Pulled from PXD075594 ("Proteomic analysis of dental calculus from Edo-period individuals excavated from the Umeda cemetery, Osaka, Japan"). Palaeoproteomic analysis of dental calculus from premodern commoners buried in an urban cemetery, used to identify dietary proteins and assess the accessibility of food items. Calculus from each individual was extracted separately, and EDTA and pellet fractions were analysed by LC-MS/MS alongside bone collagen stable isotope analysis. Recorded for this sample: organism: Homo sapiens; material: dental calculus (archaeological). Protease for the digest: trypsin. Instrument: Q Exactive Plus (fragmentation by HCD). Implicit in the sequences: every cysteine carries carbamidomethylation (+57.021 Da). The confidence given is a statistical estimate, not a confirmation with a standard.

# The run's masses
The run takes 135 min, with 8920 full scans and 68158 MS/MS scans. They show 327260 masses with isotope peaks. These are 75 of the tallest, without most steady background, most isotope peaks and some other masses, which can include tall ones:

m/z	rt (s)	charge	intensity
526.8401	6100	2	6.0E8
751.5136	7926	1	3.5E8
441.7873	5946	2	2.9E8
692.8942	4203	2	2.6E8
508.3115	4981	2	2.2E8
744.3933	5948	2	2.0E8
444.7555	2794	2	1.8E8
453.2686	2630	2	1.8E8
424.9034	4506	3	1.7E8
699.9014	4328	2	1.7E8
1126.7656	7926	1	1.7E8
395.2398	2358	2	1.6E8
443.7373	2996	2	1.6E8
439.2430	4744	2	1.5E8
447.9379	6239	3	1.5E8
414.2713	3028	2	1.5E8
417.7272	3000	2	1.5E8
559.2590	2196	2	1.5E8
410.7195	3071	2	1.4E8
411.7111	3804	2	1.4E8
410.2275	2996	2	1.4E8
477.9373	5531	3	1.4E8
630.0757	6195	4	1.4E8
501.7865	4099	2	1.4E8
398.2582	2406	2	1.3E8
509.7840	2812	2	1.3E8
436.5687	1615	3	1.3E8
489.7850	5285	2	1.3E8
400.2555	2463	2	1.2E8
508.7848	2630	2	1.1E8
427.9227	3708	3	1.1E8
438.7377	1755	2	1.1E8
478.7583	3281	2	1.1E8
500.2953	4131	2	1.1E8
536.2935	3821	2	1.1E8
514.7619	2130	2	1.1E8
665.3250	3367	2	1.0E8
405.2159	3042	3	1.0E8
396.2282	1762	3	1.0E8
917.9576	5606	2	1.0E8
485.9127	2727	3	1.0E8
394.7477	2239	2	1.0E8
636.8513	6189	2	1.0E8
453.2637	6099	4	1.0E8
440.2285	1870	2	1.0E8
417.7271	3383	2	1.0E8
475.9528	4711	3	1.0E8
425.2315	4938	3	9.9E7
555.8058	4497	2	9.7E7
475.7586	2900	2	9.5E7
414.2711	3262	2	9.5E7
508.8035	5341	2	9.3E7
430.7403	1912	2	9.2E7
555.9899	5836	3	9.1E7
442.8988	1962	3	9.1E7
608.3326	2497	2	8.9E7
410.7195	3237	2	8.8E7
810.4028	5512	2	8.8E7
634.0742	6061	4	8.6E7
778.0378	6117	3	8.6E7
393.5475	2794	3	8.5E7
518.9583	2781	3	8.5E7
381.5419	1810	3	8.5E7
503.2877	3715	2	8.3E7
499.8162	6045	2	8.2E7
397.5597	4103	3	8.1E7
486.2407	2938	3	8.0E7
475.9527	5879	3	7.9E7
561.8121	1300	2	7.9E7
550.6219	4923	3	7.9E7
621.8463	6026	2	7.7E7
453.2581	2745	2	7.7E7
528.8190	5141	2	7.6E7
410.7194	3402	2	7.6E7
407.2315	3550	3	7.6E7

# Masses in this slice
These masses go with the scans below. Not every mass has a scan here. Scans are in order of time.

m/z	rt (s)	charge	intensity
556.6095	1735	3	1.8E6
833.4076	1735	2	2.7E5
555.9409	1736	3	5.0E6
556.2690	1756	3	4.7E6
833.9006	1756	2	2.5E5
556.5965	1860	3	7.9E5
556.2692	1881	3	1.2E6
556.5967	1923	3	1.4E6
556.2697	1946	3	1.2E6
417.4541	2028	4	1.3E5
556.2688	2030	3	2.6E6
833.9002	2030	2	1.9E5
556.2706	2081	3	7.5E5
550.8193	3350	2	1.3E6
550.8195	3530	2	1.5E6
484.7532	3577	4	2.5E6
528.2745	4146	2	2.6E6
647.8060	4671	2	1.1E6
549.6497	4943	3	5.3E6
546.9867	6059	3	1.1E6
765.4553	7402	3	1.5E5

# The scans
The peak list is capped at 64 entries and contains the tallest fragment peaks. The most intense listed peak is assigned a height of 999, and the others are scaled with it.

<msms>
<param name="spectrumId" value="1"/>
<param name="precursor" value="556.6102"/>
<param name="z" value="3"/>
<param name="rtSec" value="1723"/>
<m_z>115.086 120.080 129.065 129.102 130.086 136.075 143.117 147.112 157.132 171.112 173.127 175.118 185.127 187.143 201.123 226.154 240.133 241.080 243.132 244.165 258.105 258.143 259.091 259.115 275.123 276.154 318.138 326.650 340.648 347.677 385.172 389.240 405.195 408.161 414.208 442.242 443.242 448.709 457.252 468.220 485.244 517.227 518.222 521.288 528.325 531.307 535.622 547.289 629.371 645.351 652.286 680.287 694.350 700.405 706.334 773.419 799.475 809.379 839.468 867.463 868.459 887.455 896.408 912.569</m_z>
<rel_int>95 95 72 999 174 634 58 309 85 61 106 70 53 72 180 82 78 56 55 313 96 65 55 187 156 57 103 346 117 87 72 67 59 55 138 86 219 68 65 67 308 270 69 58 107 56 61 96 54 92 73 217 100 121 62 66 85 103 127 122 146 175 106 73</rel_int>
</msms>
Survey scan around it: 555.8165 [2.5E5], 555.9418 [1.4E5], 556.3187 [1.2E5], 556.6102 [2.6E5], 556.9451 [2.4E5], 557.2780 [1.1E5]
Call: HHQNYVNGANAALEK at M+2
Conf.: almost certain
What each peak is:
129.102	y1-H2O
136.075	immonium Y
147.112	y1
517.227	b4
443.242	y4-NH3
680.287	b5
259.115	b4++
887.455	y9
130.086	y1-NH3
275.123	b2
340.648	b5++
645.351	y6
385.172	b3-H2O
389.240	y3
773.419	y8
258.143	y2-H2O
276.154	y2
531.307	y5

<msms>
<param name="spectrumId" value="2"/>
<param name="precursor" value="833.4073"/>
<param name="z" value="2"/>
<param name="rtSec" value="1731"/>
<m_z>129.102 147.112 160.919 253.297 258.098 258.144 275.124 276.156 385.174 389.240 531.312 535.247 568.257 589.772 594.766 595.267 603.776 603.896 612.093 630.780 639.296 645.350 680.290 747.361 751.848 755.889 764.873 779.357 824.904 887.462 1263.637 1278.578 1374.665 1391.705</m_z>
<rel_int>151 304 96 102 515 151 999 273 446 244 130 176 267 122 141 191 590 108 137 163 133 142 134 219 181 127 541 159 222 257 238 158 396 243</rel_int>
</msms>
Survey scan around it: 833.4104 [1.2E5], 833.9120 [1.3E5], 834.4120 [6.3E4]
Call: HHQNYVNGANAALEK
Conf.: almost certain
What each peak is:
275.124	b2
603.776	b11++
764.873	y14++
385.174	b3-H2O
1374.665	y13-NH3
147.112	y1
276.156	y2
568.257	b10++
887.462	y9
389.240	y3
1391.705	y13
1263.637	y12
824.904	parent-NH3++
595.267	b11-NH3++
751.848	b14-NH3++
630.780	b12-NH3++
779.357	b6
129.102	y1-H2O
258.144	y2-H2O
645.350	y6
594.766	b11-H2O++
680.290	b5
639.296	b12++
531.312	y5

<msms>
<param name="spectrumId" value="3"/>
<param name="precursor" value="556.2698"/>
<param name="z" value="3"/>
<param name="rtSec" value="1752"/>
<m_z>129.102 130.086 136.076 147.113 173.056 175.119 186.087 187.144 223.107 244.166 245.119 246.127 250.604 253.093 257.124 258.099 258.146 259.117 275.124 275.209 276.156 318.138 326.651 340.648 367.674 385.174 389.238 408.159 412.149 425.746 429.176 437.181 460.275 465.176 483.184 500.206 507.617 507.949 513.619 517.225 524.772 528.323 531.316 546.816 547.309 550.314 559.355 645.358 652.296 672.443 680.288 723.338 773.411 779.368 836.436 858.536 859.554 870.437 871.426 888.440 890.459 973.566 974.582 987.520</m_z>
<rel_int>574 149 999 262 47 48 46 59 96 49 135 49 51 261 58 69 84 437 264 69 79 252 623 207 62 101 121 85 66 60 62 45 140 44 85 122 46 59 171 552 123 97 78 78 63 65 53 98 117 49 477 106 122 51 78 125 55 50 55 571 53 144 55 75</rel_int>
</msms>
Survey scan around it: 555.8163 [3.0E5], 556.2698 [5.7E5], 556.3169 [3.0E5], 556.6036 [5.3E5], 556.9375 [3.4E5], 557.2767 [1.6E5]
Against scan 2, this peptide measures about 0.99 Da heavier. Recurring here: scan 2's b2, b5, y1, y2, y3, y5 and y6. Shifted by that mass: scan 2's y9 to 888.440.
Call: HHQNYVN(deam)GANAALEK
Conf.: highly likely
What each peak is:
136.076	immonium Y
129.102	y1-H2O
888.440	y9
517.225	b4
680.288	b5
259.117	b4++
275.124	b2
147.113	y1
340.648	b5++
130.086	y1-NH3
460.275	y4
500.206	b4-NH3
773.411	y8
389.238	y3
652.296	a5
385.174	b3-H2O
645.358	y6
258.146	y2-H2O
276.156	y2
531.316	y5
987.520	y10
257.124	int ANA
250.604	b4-NH3++
870.437	y9-H2O
173.056	int N(deam)G
186.087	int AN

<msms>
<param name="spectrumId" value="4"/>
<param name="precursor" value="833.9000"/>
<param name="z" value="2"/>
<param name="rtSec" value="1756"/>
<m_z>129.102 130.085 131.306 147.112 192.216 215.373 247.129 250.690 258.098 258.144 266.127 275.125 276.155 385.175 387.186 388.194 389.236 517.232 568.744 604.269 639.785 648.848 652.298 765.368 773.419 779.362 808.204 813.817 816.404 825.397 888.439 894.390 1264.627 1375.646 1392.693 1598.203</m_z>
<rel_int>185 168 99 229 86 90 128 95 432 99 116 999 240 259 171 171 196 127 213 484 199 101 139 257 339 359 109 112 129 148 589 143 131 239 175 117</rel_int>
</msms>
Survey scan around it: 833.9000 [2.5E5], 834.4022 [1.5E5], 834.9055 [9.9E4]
Same neutral mass as scan 3, at another charge and at about the same time. Shared peaks include scan 3's b2, b4, y1, y2, y3, y8 and y9.
Call: HHQNYVN(deam)GANAALEK
Conf.: almost certain
What each peak is:
275.125	b2
888.439	y9
604.269	b11++
779.362	b6
773.419	y8
385.175	b3-H2O
765.368	y14++
276.155	y2
1375.646	y13-NH3
147.112	y1
568.744	b10++
639.785	b12++
389.236	y3
129.102	y1-H2O
1392.693	y13
130.085	y1-NH3
825.397	parent-NH3++
894.390	b7
1264.627	y12
247.129	a2
517.232	b4
266.127	int HQ
258.144	y2-H2O

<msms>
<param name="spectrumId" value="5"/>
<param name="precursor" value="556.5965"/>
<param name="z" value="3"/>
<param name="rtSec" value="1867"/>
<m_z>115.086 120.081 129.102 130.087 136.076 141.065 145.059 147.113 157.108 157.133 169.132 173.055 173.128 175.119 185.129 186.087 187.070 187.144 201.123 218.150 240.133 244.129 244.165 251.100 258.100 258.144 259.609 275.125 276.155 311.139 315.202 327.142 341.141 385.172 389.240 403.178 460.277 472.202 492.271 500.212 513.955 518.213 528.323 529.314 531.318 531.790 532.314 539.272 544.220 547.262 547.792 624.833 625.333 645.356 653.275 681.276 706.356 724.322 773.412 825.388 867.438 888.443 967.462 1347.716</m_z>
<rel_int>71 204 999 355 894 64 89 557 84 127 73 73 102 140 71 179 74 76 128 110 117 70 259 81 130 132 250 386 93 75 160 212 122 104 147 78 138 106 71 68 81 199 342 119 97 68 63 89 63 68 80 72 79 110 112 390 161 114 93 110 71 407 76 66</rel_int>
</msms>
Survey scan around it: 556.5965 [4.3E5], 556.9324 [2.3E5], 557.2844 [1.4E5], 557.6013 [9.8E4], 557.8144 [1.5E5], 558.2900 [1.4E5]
Against scan 3, the neutral mass is about 0.98 Da heavier. The peaks in common include scan 3's y1, y2, y3, y4, y5, y6, y8 and y9. Shifted by that mass, divided by the ion's charge: scan 3's b4 to 518.213, b4++ to 259.609, b5 to 681.276, b5++ to 341.141.
Call: HHQN(deam)YVN(deam)GANAALEK
Conf.: highly likely
Lower-ranked matches: HHQ(deam)NYVN(deam)GANAALEK (less likely)
The site of the modification is ambiguous.
What each peak is, taking the likeliest candidate:
129.102	y1-H2O
136.076	immonium Y
147.113	y1
888.443	y9
681.276	b5
275.125	b2
130.087	y1-NH3
259.609	b4++
518.213	b4
186.087	int AN
389.240	y3
460.277	y4
258.144	y2-H2O
157.133	int AL-CO
341.141	b5++
653.275	a5
645.356	y6
385.172	b3-H2O
531.318	y5
276.155	y2
773.412	y8
145.059	int N(deam)G-CO
173.055	int N(deam)G
185.129	int AL

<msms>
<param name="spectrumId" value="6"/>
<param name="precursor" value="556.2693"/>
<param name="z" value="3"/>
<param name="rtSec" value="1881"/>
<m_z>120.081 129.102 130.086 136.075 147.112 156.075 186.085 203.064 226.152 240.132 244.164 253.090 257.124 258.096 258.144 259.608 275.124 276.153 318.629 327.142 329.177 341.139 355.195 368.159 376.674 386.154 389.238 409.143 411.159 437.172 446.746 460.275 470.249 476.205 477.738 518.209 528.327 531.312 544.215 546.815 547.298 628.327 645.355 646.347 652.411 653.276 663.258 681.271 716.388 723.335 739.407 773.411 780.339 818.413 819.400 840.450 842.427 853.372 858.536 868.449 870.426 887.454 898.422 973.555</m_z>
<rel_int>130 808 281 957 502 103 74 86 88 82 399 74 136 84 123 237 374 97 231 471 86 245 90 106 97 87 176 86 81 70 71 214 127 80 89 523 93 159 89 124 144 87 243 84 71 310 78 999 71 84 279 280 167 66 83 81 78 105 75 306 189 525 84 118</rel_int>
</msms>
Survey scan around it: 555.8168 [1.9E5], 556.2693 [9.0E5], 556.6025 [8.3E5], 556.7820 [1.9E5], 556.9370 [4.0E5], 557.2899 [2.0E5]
Same neutral mass as scan 4, at another charge, but 2 min later. A modification may sit on another residue here, which would move the fragments between the two sites. The peaks in common include scan 4's b2, y1, y2, y3 and y8.
Call: HHQN(deam)YVNGANAALEK
Conf.: about even
Lower-ranked matches: HHQ(deam)NYVNGANAALEK (about even)
The site of the modification is ambiguous.
What each peak is, taking the likeliest candidate:
681.271	b5
136.075	immonium Y
129.102	y1-H2O
887.454	y9
518.209	b4
147.112	y1
275.124	b2
653.276	a5
130.086	y1-NH3
773.411	y8
341.139	b5++
645.355	y6
259.608	b4++
460.275	y4
870.426	y9-NH3
389.238	y3
780.339	b6
531.312	y5
257.124	int ANA
258.144	y2-H2O
276.153	y2
544.215	int HQN(deam)Y
386.154	b3-NH3
628.327	y6-NH3
476.205	b8++
663.258	b5-H2O
186.085	int AN
716.388	y7

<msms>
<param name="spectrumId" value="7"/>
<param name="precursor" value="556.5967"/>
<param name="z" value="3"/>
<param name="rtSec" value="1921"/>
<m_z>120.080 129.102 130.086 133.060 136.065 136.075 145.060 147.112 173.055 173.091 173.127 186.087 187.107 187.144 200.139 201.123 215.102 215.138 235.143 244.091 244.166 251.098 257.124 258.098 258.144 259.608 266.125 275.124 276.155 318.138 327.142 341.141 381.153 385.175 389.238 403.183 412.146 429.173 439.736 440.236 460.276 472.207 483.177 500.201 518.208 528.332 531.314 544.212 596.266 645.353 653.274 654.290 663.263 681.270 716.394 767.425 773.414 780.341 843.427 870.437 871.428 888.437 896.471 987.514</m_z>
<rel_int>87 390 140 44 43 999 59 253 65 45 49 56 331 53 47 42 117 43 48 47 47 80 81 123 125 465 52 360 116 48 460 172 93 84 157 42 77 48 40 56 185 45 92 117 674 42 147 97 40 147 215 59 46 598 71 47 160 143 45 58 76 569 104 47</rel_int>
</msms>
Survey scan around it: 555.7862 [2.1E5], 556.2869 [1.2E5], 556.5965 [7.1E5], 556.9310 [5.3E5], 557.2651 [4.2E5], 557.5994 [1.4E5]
Same precursor as scan 5. The peaks in common include scan 5's y1, y2, y3, y4, y5, y6, y8 and y9.
Call: HHQN(deam)YVN(deam)GANAALEK
Conf.: highly likely
What each peak is:
136.075	immonium Y
518.208	b4
681.270	b5
888.437	y9
259.608	b4++
129.102	y1-H2O
275.124	b2
187.107	int VN(deam)-CO
147.112	y1
653.274	a5
460.276	y4
341.141	b5++
773.414	y8
389.238	y3
645.353	y6
531.314	y5
780.341	b6
130.086	y1-NH3
258.144	y2-H2O
215.102	int VN(deam)
500.201	b4-H2O
276.155	y2
544.212	int HQN(deam)Y
381.153	int HQN(deam)
385.175	b3-H2O
257.124	int ANA
251.098	b4-NH3++
716.394	y7
173.055	int N(deam)G
145.060	int N(deam)G-CO
870.437	y9-H2O
186.087	int AN
266.125	int HQ
244.091	int QN(deam)
987.514	y10
663.263	b5-H2O
403.183	b3

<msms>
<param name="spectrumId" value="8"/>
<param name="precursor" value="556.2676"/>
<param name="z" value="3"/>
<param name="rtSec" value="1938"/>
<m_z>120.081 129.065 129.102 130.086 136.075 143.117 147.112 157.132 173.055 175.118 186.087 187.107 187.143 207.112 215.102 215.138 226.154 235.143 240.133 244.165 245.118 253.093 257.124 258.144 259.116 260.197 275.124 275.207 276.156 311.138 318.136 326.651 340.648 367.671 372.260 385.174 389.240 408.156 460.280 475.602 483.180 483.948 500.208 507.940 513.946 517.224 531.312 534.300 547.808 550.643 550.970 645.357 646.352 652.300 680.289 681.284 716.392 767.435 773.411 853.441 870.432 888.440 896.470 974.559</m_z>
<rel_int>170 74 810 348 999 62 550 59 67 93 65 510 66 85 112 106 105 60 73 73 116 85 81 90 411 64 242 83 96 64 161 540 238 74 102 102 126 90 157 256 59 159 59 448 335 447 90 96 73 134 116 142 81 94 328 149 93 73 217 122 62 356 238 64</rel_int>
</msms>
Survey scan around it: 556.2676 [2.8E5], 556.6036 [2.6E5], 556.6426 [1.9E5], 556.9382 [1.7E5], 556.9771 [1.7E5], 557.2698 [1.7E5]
The same neutral mass as scan 4, at another charge, but 3 min later. The peaks in common include that scan's b2, b4, y1, y2, y3, y8 and y9.
Call: HHQNYVN(deam)GANAALEK
Conf.: almost certain
What each peak is:
136.075	immonium Y
129.102	y1-H2O
147.112	y1
187.107	int VN(deam)-CO
517.224	b4
259.116	b4++
888.440	y9
130.086	y1-NH3
680.289	b5
275.124	b2
340.648	b5++
773.411	y8
460.280	y4
645.357	y6
389.240	y3
215.102	int VN(deam)
385.174	b3-H2O
276.156	y2
716.392	y7
258.144	y2-H2O
531.312	y5
257.124	int ANA
129.065	int GA
173.055	int N(deam)G
186.087	int AN
870.432	y9-H2O

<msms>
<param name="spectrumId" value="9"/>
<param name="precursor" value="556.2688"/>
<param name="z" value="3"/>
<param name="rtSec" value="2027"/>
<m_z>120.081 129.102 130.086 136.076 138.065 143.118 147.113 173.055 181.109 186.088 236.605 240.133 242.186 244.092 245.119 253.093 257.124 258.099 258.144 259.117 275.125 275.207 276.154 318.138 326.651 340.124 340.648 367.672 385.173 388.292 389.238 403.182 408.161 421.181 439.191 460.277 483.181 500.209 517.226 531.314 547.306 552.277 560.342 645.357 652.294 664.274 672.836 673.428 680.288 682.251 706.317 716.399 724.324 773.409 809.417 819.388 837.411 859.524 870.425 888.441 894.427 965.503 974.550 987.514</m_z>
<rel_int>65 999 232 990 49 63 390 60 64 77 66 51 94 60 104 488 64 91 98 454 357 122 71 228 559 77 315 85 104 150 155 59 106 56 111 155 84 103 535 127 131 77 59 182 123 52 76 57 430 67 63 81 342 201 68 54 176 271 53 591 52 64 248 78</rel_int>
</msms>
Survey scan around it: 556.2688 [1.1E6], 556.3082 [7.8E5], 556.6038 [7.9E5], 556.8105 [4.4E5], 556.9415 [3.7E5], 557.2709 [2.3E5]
Same neutral mass as scan 4, at another charge, but 5 min later. The peaks in common include scan 4's b2, b4, y1, y2, y3, y8 and y9.
Call: HHQNYVN(deam)GANAALEK
Conf.: almost certain
What each peak is:
129.102	y1-H2O
136.076	immonium Y
888.441	y9
517.226	b4
259.117	b4++
680.288	b5
147.113	y1
275.125	b2
340.648	b5++
130.086	y1-NH3
773.409	y8
645.357	y6
389.238	y3
460.277	y4
531.314	y5
652.294	a5
385.173	b3-H2O
258.144	y2-H2O
716.399	y7
987.514	y10
186.088	int AN
276.154	y2
257.124	int ANA
244.092	int N(deam)GA
173.055	int N(deam)G
403.182	b3
870.425	y9-H2O
138.065	b2++

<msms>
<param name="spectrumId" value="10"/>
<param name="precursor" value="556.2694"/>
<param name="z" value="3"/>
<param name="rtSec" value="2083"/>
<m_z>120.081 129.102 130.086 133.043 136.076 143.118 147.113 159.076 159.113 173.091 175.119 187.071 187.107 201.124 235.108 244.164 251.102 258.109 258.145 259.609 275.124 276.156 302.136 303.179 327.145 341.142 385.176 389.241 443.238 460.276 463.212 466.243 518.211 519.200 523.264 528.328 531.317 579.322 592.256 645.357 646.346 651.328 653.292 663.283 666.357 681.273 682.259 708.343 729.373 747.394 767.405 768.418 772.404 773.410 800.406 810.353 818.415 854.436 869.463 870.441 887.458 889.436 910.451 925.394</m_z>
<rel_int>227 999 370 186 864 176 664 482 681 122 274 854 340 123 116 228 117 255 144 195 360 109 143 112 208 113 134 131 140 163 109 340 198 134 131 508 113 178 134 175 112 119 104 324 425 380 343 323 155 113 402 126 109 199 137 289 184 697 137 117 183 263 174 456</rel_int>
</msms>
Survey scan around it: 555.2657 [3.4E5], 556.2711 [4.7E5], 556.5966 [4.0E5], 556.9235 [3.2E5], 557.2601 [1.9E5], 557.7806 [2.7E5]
Same neutral mass as scan 4, at another charge, but 5 min later. A modification may sit on another residue here, which would move the fragments between the two sites. Shared peaks include scan 4's b2, y1, y2, y3 and y8.
Call: HHQN(deam)YVNGANAALEK
Conf.: more likely than not
Lower-ranked matches: HHQ(deam)NYVNGANAALEK (less likely)
The site of the modification is ambiguous.
What each peak is, taking the likeliest candidate:
129.102	y1-H2O
136.076	immonium Y
147.113	y1
681.273	b5
130.086	y1-NH3
275.124	b2
773.410	y8
518.211	b4
259.609	b4++
887.458	y9
645.357	y6
460.276	y4
258.145	y2-H2O
869.463	y9-H2O
385.176	b3-H2O
389.241	y3
870.441	y9-NH3
341.142	b5++
531.317	y5
276.156	y2

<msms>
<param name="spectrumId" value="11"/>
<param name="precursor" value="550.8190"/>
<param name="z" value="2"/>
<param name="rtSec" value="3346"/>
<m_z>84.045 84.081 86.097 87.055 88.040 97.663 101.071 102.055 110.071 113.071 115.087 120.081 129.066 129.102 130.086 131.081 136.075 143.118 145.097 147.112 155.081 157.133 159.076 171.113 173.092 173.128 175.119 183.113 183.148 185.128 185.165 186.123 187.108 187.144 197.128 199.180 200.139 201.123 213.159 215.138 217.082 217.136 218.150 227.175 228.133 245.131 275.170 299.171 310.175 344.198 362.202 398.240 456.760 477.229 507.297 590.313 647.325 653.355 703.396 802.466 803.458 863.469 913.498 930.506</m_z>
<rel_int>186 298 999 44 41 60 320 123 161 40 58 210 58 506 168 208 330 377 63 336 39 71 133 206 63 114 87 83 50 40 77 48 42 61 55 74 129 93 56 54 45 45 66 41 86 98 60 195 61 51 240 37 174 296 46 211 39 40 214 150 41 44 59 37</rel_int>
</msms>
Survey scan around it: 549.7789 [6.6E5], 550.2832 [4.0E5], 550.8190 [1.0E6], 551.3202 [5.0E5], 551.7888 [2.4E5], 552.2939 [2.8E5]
Call: AVQVLLDSGAK
Conf.: almost certain
What each peak is:
86.097	immonium L/I
129.102	y1-H2O
143.118	a2
147.112	y1
101.071	immonium Q
84.081	immonium K-NH3
477.229	y5
362.202	y4
703.396	y7
590.313	y6
171.113	b2
299.171	b3
84.045	immonium Q-NH3
456.760	y9-H2O++
130.086	y1-NH3
802.466	y8
200.139	y2-H2O
201.123	y2-NH3
228.133	int VQ
185.165	int VL-CO
199.180	int LL-CO
218.150	y2
275.170	y3
913.498	y9-NH3
129.066	int GA
213.159	int VL
88.040	immonium D
227.175	int LL
398.240	b4

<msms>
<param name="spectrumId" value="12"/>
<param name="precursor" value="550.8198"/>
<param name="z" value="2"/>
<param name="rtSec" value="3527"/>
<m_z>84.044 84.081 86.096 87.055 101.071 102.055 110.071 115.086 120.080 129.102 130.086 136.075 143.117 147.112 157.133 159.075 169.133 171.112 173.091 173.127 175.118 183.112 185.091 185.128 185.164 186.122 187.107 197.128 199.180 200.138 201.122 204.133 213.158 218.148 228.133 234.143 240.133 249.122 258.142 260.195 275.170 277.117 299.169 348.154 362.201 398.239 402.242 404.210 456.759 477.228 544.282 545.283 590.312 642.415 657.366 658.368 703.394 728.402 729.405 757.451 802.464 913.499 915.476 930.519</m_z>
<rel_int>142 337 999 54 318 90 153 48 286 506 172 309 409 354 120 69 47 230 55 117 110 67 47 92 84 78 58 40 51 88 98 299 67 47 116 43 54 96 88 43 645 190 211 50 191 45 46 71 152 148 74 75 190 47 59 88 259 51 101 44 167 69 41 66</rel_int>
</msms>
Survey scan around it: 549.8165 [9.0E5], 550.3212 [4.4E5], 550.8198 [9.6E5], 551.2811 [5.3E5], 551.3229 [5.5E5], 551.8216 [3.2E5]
The same precursor as scan 11, but 3 min later. The peaks in common include that scan's y1, y2, y3, y4, y5, y6, y7 and y8.
Call: AVQVLLDSGAK
Conf.: almost certain
What each peak is:
86.096	immonium L/I
275.170	y3
129.102	y1-H2O
143.117	a2
147.112	y1
84.081	immonium K-NH3
101.071	immonium Q
703.394	y7
171.112	b2
299.169	b3
362.201	y4
590.312	y6
130.086	y1-NH3
802.464	y8
456.759	y9-H2O++
477.228	y5
84.044	immonium Q-NH3
228.133	int VQ
201.122	y2-NH3
200.138	y2-H2O
258.142	y3-NH3
185.164	int VL-CO
913.499	y9-NH3
213.158	int VL
930.519	y9
218.148	y2
398.239	b4

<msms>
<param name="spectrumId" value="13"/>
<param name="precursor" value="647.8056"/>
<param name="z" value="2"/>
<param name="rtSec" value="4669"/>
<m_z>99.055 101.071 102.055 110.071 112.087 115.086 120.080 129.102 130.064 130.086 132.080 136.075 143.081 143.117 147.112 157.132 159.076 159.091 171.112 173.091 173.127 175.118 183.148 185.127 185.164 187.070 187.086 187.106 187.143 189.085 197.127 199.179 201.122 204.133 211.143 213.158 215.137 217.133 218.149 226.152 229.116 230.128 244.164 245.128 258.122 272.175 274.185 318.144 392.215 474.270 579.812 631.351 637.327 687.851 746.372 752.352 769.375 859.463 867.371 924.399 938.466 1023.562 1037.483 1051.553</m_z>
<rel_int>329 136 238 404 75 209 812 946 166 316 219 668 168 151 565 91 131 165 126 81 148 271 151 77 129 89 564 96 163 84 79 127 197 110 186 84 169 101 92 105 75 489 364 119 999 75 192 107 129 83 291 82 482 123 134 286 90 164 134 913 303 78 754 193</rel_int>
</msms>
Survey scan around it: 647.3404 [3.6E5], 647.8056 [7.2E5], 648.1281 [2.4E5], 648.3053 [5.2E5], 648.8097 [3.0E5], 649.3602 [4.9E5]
Call: AWLGDDYAQ(deam)VR
Conf.: almost certain
What each peak is:
258.122	b2
924.399	y8
1037.483	y9
136.075	immonium Y
230.128	a2
637.327	y5
752.352	y6
175.118	y1
274.185	y2
159.091	immonium W
867.371	y7
112.087	immonium R-NH3

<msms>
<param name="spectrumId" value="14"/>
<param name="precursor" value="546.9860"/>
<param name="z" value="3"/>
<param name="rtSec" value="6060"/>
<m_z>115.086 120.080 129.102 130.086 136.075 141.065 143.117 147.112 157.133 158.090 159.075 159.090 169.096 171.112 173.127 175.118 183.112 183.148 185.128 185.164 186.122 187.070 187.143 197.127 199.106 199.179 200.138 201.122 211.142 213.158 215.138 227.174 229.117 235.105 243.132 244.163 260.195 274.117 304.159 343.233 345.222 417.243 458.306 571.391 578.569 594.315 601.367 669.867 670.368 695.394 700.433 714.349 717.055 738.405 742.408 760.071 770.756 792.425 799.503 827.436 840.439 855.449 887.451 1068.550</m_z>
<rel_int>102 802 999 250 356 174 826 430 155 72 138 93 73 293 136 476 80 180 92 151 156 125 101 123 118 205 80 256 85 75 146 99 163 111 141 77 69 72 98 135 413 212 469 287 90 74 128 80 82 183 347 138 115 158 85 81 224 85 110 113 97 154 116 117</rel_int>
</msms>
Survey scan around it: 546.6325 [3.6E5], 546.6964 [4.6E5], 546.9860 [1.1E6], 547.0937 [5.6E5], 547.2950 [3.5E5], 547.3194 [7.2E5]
Call: GKLPIN(deam)SEVEILGIR
Conf.: about even
Lower-ranked matches: GKLPLN(deam)SEVEILGIR (about even)
The I/L forms fit the peaks equally well.
What each peak is, taking the likeliest candidate:
175.118	y1
458.306	y4
345.222	y3
700.433	y6
571.391	y5
186.122	b2
1068.550	b10
799.503	y7
840.439	b8
169.096	b2-NH3
158.090	y1-NH3

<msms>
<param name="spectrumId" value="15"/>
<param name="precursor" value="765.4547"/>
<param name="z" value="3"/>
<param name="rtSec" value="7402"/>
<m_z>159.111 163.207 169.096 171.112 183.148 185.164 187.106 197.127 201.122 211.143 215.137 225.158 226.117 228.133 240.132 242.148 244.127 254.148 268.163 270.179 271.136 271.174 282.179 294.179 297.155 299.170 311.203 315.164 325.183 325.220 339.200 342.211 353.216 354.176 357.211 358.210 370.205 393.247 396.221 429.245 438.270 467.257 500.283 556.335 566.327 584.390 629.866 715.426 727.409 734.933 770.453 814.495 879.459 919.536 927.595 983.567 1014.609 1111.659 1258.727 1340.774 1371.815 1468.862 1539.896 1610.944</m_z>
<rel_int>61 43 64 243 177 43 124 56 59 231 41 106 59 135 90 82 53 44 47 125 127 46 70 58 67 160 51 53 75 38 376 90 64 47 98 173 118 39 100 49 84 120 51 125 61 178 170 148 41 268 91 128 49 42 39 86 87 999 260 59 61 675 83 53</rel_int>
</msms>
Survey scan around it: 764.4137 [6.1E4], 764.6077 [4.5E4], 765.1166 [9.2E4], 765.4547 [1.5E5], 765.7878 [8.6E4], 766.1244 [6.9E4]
Call: GLVSVGAVAAPIFPSLVMPLARK at M+1
Conf.: almost certain
What each peak is:
1111.659	y10
1468.862	y13
339.200	b4-H2O
734.933	y13++
1258.727	y11
171.112	b2
211.143	int PI
584.390	y5
183.148	int PI-CO
358.210	y6++
629.866	y11++
299.170	int GAVA
715.426	y6
228.133	int VGA
814.495	y7
556.335	y10++
270.179	b3
187.106	int VS
357.211	b4
770.453	y14++
240.132	int AAP
1014.609	y9
438.270	b5-H2O
1539.896	y14
242.148	int AVA
282.179	int API
353.216	int AAPI
169.096	int AP
566.327	b7-H2O
1371.815	y12
159.111	int VS-CO
201.122	int SL
226.117	int SVG-H2O
1610.944	y15
244.127	int SVG
315.164	int SVGA
429.245	int APIF
919.536	y18++

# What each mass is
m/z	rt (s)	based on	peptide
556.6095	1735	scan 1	HHQNYVNGANAALEK at M+2
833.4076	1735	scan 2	HHQNYVNGANAALEK
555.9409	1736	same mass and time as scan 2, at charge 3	HHQNYVNGANAALEK
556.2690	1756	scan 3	HHQNYVN(deam)GANAALEK
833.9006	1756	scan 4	HHQNYVN(deam)GANAALEK
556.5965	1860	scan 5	HHQN(deam)YVN(deam)GANAALEK (site uncertain)
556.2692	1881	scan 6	HHQN(deam)YVNGANAALEK (site uncertain)
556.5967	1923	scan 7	HHQN(deam)YVN(deam)GANAALEK
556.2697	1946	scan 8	HHQNYVN(deam)GANAALEK
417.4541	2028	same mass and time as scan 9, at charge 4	HHQNYVN(deam)GANAALEK
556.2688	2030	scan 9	HHQNYVN(deam)GANAALEK
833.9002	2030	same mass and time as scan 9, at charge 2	HHQNYVN(deam)GANAALEK
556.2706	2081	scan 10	HHQN(deam)YVNGANAALEK (site uncertain)
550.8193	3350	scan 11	AVQVLLDSGAK
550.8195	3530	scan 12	AVQVLLDSGAK
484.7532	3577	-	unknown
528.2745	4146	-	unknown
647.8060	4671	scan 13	AWLGDDYAQ(deam)VR
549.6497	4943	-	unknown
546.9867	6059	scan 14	GKLPIN(deam)SEVEILGIR (I or L uncertain)
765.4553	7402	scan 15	GLVSVGAVAAPIFPSLVMPLARK at M+1